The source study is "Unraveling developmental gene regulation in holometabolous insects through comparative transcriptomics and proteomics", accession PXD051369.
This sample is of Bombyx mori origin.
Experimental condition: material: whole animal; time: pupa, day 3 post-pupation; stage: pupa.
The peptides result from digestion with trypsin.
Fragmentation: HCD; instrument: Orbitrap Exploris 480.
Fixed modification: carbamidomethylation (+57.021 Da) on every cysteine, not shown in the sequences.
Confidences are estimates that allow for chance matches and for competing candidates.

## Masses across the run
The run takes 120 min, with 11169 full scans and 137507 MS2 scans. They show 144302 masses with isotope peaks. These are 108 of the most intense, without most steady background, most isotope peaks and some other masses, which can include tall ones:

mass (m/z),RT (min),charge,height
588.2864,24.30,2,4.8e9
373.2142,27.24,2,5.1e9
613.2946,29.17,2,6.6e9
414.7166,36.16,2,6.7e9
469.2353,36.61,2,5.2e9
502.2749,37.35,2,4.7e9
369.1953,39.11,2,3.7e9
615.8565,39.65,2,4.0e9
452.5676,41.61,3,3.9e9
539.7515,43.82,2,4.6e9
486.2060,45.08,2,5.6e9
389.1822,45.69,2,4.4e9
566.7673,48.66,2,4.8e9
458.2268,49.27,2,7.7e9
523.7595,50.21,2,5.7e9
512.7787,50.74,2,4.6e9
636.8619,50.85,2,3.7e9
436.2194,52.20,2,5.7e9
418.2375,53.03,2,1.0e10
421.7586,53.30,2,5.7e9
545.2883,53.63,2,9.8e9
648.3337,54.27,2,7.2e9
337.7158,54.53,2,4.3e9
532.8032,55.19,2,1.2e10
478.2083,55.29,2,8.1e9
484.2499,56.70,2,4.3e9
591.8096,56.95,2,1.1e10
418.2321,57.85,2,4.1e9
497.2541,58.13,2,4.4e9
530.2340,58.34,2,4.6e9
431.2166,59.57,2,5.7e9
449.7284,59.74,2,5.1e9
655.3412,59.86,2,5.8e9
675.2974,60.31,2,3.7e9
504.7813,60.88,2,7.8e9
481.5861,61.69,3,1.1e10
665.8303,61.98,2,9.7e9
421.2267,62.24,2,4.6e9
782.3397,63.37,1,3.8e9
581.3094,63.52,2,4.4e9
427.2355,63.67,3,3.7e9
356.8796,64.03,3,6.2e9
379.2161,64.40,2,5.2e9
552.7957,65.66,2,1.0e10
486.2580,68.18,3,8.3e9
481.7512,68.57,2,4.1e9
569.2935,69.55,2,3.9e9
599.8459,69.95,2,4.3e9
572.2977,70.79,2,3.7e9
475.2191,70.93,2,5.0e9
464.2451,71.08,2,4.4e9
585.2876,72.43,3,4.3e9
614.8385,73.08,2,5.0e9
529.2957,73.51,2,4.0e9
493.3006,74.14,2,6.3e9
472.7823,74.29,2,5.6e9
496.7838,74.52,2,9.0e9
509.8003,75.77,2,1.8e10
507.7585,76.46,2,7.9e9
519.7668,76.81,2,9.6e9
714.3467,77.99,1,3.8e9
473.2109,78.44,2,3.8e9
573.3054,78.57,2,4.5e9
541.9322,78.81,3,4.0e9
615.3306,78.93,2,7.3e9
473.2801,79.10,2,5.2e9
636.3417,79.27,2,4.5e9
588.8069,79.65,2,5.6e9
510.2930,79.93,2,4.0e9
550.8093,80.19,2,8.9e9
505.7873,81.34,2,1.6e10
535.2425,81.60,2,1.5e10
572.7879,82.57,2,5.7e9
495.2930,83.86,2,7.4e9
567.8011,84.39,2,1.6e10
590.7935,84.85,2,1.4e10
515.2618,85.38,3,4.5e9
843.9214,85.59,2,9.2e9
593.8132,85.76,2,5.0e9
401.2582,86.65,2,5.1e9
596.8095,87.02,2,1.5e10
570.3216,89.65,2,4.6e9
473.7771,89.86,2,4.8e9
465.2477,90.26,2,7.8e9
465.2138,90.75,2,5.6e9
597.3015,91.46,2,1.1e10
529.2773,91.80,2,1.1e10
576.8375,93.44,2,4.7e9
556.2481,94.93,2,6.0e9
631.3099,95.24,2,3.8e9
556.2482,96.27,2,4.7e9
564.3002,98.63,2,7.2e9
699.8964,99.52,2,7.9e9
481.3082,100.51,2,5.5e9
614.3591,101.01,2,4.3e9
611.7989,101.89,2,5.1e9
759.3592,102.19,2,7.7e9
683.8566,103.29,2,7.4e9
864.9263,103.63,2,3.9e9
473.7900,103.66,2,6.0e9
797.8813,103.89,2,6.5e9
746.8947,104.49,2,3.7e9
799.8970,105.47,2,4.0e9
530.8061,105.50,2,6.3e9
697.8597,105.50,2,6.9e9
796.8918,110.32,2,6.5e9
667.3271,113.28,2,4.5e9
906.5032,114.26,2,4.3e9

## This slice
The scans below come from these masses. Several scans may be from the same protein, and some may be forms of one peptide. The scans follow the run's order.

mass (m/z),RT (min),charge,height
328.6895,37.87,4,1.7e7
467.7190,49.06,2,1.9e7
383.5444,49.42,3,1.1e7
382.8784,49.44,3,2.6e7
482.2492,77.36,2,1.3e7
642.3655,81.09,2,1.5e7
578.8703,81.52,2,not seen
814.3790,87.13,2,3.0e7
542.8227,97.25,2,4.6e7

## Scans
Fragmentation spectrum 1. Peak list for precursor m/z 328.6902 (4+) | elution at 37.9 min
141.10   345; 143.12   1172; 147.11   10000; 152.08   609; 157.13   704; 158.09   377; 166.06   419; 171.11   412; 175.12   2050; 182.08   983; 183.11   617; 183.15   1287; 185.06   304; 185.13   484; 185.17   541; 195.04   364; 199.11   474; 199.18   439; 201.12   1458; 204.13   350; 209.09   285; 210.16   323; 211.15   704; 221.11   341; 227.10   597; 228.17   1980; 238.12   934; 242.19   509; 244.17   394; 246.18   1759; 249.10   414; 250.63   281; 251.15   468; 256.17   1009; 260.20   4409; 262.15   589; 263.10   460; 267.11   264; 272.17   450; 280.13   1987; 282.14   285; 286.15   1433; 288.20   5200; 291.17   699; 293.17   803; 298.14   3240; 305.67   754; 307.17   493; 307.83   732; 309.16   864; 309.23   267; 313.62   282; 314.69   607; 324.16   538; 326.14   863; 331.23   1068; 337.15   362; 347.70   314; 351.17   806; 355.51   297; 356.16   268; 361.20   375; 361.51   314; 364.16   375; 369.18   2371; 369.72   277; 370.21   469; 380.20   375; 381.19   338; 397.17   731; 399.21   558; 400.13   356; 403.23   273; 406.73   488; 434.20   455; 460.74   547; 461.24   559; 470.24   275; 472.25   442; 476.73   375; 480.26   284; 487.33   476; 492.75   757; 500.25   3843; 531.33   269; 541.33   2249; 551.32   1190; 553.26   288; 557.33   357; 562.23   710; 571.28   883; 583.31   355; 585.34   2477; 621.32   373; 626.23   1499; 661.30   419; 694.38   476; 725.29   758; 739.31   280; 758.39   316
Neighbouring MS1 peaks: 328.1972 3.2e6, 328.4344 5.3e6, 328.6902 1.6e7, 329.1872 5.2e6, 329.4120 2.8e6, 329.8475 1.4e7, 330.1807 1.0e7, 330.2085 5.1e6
Possible sequences: not identified

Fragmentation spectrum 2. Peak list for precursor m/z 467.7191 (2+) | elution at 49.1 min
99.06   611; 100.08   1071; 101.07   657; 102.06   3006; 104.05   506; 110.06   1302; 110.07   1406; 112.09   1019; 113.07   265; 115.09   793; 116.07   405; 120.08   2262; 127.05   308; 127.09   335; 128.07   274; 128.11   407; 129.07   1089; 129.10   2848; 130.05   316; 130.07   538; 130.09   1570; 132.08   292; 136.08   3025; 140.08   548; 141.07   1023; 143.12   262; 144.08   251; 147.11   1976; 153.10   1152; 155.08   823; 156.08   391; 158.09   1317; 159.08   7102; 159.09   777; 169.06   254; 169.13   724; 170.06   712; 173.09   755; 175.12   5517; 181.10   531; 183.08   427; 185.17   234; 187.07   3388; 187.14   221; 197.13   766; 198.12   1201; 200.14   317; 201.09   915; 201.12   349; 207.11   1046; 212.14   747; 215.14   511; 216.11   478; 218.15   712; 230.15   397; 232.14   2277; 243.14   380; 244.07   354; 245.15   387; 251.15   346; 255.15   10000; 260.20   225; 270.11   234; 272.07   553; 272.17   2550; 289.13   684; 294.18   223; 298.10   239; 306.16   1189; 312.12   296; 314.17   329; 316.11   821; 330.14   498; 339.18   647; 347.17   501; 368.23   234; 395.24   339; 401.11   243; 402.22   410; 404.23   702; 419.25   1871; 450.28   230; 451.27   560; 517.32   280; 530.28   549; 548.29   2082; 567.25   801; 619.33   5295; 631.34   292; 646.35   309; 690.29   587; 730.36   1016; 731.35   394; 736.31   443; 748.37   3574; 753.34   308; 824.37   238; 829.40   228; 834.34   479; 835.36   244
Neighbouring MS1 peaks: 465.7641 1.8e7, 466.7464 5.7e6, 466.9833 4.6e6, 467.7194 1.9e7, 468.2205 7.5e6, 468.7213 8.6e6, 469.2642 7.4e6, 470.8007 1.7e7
Possible sequences:
1. DAEAELMR - almost certain, 99%
Source protein: NADH dehydrogenase [ubiquinone] 1 alpha subcomplex subunit 13 (Q2F619)
Labelled peaks: 102.06: Imm-E, 104.05: Imm-M, 112.09: Imm-R-NH3, 158.09: y1-NH3, 159.08: a2, 169.06: b2-H2O, 175.12: y1, 187.07: b2, 289.13: y2-NH3, 298.10: b3-H2O, 306.16: y2, 314.17: internal-AEL, 316.11: b3, 419.25: y3, 530.28: y4-H2O, 548.29: y4, 619.33: y5, 730.36: y6-H2O, 748.37: y6

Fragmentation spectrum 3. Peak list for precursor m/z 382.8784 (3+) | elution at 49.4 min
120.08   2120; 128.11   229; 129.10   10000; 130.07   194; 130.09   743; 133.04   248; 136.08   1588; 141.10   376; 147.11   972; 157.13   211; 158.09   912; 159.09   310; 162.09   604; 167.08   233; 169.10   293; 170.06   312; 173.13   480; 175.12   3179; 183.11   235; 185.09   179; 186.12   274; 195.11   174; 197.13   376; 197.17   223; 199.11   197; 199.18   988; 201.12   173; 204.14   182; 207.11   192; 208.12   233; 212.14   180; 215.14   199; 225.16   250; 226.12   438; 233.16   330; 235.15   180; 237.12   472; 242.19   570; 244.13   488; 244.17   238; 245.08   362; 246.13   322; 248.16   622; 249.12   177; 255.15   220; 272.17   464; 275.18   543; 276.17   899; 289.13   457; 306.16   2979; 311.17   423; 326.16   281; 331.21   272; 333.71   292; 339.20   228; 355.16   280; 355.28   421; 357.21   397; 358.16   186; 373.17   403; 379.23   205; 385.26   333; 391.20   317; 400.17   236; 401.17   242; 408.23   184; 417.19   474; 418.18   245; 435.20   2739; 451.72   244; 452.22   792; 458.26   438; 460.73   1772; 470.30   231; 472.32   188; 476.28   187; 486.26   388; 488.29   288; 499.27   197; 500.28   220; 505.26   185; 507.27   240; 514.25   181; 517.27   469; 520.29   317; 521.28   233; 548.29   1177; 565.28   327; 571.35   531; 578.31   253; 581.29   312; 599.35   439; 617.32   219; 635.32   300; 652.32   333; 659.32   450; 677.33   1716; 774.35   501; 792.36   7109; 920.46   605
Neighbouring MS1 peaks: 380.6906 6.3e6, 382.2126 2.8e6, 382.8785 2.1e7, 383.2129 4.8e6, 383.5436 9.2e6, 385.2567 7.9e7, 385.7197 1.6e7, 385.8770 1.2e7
Possible sequences:
1. ILKDEIEMR - almost certain, 99%
Source protein: NADH dehydrogenase [ubiquinone] 1 alpha subcomplex subunit 13 (Q2F619)
Labelled peaks: 158.09: y1-NH3, 175.12: y1, 199.18: a2, 242.19: internal-LK, 244.13: internal-KD, 245.08: internal-DE, 289.13: y2-NH3, 306.16: y2, 355.16: internal-KDE-H2O, 357.21: internal-LKD, 358.16: internal-DEI, 373.17: internal-KDE, 417.19: y3-H2O, 418.18: y3-NH3, 435.20: y3, 451.72: y7-H2O++, 452.22: y7-NH3++, 460.73: y7++, 470.30: b4, 486.26: internal-LKDE, 517.27: y8++, 548.29: y4, 571.35: a5, 599.35: b5, 659.32: y5-H2O, 677.33: y5, 774.35: y6-H2O, 792.36: y6, 920.46: y7

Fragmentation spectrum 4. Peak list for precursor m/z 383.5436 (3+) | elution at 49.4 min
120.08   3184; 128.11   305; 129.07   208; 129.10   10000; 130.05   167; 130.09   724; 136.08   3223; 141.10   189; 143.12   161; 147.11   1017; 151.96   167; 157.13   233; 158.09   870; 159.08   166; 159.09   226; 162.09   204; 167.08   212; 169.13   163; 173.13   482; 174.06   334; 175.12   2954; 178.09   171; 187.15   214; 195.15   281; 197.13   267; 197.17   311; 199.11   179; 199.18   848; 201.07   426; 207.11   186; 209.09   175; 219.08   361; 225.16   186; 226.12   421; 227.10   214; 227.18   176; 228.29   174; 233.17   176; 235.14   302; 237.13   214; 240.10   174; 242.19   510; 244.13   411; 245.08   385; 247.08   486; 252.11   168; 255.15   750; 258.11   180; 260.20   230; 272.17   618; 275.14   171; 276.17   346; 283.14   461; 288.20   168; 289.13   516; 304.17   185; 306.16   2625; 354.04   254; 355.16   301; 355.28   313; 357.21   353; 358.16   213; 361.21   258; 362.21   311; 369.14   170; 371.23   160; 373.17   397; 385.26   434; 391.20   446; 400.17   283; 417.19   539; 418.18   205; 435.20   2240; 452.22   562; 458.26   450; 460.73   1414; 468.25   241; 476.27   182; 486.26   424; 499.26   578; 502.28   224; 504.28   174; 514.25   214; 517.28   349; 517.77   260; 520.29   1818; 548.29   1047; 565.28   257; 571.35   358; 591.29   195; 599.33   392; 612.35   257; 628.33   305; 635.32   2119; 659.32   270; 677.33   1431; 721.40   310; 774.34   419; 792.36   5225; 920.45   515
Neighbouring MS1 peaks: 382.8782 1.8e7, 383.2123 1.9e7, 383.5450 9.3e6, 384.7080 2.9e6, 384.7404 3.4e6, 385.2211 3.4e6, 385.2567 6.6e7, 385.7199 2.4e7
Possible sequences:
1. ILKDEIEMR selected as M+2 - highly likely, 90%
Source protein: NADH dehydrogenase [ubiquinone] 1 alpha subcomplex subunit 13 (Q2F619)
Labelled peaks: 158.09: y1-NH3, 169.13: b3-H2O++, 175.12: y1, 199.18: a2, 227.18: b2, 289.13: y2-NH3, 306.16: y2, 355.16: internal-KDE-H2O, 357.21: internal-LKD, 358.16: internal-DEI, 373.17: internal-KDE, 417.19: y3-H2O, 435.20: y3, 452.22: y7-NH3++, 460.73: y7++, 486.26: internal-LKDE, 548.29: y4, 659.32: y5-H2O, 677.33: y5, 774.34: y6-H2O, 792.36: y6, 920.45: y7

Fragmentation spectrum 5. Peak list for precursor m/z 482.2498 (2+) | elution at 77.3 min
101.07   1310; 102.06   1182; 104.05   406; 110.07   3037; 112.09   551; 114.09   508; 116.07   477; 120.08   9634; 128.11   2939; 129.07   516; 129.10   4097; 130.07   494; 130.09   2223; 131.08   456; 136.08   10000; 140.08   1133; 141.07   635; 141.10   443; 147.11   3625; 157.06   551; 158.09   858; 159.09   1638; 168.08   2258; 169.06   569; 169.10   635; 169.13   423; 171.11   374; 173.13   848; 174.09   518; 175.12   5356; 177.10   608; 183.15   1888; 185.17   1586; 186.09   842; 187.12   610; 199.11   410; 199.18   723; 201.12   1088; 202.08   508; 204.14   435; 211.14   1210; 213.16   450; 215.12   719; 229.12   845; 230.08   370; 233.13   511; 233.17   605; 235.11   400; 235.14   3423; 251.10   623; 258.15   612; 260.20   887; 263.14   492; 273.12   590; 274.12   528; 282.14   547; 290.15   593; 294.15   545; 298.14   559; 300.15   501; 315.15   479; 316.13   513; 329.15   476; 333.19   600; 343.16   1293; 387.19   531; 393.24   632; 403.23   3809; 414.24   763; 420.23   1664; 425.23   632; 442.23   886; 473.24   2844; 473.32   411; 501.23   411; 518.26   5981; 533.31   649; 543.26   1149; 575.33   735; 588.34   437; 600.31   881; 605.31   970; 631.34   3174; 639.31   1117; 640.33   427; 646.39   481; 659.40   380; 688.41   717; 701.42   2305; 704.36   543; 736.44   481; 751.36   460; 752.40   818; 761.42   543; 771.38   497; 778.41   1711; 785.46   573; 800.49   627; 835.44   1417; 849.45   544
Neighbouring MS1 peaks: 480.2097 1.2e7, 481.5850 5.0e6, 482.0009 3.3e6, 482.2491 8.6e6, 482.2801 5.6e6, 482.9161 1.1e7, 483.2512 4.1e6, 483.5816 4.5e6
Possible sequences:
1. QGFLDLDR - almost certain, 99%
Source protein: protein-serine/threonine phosphatase (101740712, A0A8R2HQF0)
Labelled peaks: 101.07: a1, 112.09: Imm-R-NH3, 120.08: Imm-F, 158.09: a2, 168.08: b2-H2O, 169.06: b2-NH3, 175.12: y1, 186.09: b2, 273.12: y2-NH3, 290.15: y2, 315.15: b3-H2O, 316.13: b3-NH3, 403.23: y3, 473.24: precursor-H2O++, 501.23: y4-NH3, 518.26: y4, 543.26: b5-H2O, 631.34: y5, 771.38: b7-H2O, 778.41: y6, 835.44: y7
Probably mixed in: NSDLISWK (2+), giving 147.11: y1, 202.08: b2, 333.19: y2, 420.23: y3, 533.31: y4, 646.39: y5, 761.42: y6

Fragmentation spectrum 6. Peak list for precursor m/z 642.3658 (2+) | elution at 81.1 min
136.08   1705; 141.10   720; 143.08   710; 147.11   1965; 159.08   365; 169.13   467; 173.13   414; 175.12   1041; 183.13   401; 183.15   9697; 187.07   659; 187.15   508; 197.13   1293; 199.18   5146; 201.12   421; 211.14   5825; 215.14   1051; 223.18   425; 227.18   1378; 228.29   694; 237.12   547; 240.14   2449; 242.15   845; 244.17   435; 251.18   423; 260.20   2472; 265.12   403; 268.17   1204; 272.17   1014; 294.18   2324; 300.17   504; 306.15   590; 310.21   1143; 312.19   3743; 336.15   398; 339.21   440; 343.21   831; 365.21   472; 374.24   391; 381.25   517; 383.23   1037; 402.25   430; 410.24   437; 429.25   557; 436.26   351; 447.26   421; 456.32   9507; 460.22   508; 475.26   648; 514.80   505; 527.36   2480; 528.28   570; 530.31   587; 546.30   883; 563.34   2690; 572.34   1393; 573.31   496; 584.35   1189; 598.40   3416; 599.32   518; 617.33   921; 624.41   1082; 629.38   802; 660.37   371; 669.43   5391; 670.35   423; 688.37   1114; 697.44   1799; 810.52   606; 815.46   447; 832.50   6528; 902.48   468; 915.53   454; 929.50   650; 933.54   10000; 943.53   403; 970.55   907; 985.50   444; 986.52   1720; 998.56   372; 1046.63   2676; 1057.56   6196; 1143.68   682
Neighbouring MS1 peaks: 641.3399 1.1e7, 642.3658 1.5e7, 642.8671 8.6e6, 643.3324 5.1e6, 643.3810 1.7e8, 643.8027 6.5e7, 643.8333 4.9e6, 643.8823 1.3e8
Possible sequences:
1. IIAGGGWVQLNR - highly likely, 90%
Source protein: protein-serine/threonine phosphatase (101740712, A0A8R2HQF0)
Labelled peaks: 175.12: y1, 199.18: a2, 227.18: b2, 402.25: y3, 530.31: y4, 629.38: y5, 815.46: y6, 929.50: y8, 986.52: y9, 1057.56: y10
Probably mixed in: GEECILQLAPR (2+), giving 187.07: b2, 272.17: y2, 343.21: y3, 584.35: y5, 697.44: y6, 810.52: y7, 970.55: y8

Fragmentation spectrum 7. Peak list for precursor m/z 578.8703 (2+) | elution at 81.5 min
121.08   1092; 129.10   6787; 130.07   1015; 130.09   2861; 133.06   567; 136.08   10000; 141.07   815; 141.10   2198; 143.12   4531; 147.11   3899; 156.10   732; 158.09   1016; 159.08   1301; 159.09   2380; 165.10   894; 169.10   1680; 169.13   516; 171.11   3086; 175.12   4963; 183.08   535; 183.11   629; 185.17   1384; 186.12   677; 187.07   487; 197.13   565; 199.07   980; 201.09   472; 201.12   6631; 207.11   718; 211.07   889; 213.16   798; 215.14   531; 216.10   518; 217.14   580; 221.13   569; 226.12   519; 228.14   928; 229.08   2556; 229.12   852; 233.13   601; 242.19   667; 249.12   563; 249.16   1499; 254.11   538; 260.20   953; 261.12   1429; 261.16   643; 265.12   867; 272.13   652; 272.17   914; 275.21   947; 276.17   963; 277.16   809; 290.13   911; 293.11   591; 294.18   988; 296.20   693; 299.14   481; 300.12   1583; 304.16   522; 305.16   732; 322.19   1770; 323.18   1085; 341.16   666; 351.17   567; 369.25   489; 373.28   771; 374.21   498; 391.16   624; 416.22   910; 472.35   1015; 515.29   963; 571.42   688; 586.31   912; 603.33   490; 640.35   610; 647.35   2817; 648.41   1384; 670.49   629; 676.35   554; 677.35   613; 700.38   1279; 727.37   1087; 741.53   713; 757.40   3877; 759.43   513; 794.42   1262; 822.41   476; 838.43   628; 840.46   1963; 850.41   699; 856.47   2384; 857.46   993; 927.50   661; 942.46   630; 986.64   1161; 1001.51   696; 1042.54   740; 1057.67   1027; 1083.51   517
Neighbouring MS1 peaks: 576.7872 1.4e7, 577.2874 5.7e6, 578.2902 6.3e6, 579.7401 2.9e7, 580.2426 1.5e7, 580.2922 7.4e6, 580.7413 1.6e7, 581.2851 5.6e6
Possible sequences:
1. VAGSTAVVVLIK - almost certain, 99%
Source protein: protein-serine/threonine phosphatase (101740712, A0A8R2HQF0)
Labelled peaks: 129.10: y1-H2O, 130.09: y1-NH3, 143.12: a2, 147.11: y1, 171.11: b2, 228.14: b3, 242.19: y2-H2O, 260.20: y2, 373.28: y3, 416.22: b5, 472.35: y4, 571.42: y5, 670.49: y6, 741.53: y7, 1057.67: y11

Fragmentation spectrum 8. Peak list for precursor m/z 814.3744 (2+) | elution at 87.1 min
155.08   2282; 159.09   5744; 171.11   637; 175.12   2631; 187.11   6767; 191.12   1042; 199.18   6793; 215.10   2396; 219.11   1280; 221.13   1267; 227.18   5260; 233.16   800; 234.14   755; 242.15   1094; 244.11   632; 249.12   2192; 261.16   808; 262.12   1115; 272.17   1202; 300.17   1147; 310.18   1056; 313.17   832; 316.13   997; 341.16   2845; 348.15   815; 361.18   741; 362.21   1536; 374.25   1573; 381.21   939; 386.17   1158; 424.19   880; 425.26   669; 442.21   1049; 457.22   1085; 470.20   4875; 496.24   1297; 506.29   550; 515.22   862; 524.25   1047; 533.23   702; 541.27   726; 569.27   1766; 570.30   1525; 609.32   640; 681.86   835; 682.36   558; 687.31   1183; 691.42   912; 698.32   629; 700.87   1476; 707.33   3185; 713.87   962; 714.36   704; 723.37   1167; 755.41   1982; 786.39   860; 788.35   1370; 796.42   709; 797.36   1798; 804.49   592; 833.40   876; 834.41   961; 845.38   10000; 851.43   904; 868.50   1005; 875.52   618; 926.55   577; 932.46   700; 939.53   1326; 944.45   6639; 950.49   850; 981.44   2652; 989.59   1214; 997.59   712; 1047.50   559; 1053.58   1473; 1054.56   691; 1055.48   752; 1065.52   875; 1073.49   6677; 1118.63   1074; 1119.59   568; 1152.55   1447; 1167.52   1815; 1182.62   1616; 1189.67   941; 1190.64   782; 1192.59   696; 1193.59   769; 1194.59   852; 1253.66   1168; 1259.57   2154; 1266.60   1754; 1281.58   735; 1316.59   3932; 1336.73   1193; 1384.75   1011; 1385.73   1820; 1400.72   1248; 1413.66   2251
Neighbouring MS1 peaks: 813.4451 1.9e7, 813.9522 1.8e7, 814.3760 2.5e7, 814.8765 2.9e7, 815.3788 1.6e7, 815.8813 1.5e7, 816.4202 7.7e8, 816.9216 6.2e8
Possible sequences:
1. DVPGWEVGTYYGER - almost certain, 99%
Source protein: NADH dehydrogenase [ubiquinone] 1 alpha subcomplex subunit 13 (Q2F619)
Labelled peaks: 159.09: Imm-W, 175.12: y1, 187.11: a2, 215.10: b2, 341.16: internal-PGW, 361.18: y3, 470.20: internal-PGWE, 524.25: y4, 569.27: internal-PGWEV, 687.31: y5, 698.32: y12-H2O++, 707.33: y12++, 788.35: y6, 845.38: y7, 944.45: y8, 1055.48: y9-H2O, 1073.49: y9, 1259.57: y10, 1316.59: y11, 1413.66: y12
Probably mixed in: DVFNSDVQNIDFSK (2+), giving 234.14: y2, 381.21: y3, 496.24: y4, 723.37: y6, 950.49: y8, 1065.52: y9, 1152.55: y10, 1266.60: y11

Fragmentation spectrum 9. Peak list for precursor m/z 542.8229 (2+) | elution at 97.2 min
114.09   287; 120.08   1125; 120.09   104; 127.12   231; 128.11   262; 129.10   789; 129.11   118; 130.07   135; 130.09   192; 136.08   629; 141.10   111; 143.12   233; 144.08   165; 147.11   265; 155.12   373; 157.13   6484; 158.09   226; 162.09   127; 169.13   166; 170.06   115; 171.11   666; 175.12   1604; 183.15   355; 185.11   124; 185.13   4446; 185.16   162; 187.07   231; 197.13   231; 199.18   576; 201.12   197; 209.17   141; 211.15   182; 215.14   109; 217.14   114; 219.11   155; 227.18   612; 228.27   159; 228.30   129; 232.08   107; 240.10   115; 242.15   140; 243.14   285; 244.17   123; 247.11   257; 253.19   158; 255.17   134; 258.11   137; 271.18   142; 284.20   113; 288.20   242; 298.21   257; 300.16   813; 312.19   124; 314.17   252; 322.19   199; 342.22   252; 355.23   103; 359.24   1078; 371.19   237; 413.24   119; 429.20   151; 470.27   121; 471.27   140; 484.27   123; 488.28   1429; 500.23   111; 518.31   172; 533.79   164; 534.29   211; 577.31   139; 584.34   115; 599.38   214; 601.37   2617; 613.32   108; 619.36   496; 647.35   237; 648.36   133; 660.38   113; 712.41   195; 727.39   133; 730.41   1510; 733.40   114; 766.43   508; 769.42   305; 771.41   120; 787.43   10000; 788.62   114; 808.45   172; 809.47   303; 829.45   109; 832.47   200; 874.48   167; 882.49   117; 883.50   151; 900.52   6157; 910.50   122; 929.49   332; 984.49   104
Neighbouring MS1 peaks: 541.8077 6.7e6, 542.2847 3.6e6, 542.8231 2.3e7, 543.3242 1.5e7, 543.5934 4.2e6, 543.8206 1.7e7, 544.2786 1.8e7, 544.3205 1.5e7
Possible sequences:
1. ALLGELEALR - almost certain, 99%
Source protein: STX17-like N-terminal domain-containing protein (A0A8R2R897)
Labelled peaks: 129.11: Imm-R, 143.12: internal-LG-CO, 157.13: a2, 158.09: y1-NH3, 171.11: internal-LG, 175.12: y1, 185.13: b2, 187.07: internal-GE, 199.18: internal-LL-CO, 215.14: internal-EL-CO, 227.18: internal-LL, 243.14: internal-EL, 271.18: y2-NH3, 284.20: internal-LLG, 288.20: y2, 298.21: b3, 300.16: internal-LGE, 314.17: internal-LEA, 342.22: y3-NH3, 355.23: b4, 359.24: y3, 413.24: internal-LLGE, 429.20: internal-GELE, 470.27: y4-H2O, 488.28: y4, 601.37: y5, 712.41: y6-H2O, 730.41: y6, 769.42: y7-H2O, 787.43: y7, 900.52: y8

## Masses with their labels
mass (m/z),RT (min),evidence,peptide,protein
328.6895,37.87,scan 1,unknown,-
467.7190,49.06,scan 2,DAEAELMR,NADH dehydrogenase [ubiquinone] 1 alpha subcomplex subunit 13 (Q2F619)
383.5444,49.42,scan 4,ILKDEIEMR selected as M+2,NADH dehydrogenase [ubiquinone] 1 alpha subcomplex subunit 13 (Q2F619)
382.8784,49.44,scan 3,ILKDEIEMR,NADH dehydrogenase [ubiquinone] 1 alpha subcomplex subunit 13 (Q2F619)
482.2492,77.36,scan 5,QGFLDLDR,protein-serine/threonine phosphatase (A0A8R2HQF0)
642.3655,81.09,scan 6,IIAGGGWVQLNR,protein-serine/threonine phosphatase (A0A8R2HQF0)
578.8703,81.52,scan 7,VAGSTAVVVLIK,protein-serine/threonine phosphatase (A0A8R2HQF0)
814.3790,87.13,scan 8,DVPGWEVGTYYGER,NADH dehydrogenase [ubiquinone] 1 alpha subcomplex subunit 13 (Q2F619)
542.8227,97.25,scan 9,ALLGELEALR,STX17-like N-terminal domain-containing protein (A0A8R2R897)

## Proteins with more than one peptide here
- Scans 2, 3, 4 and 8: 3 peptides of NADH dehydrogenase [ubiquinone] 1 alpha subcomplex subunit 13 (Q2F619). These scans cover residues 60-68 and 95-116 of its 153 residues.
- Scans 5, 6 and 7: 3 peptides of protein-serine/threonine phosphatase (101740712, A0A8R2HQF0). These scans cover residues 107-114, 126-137 and 177-188 of its 339 residues.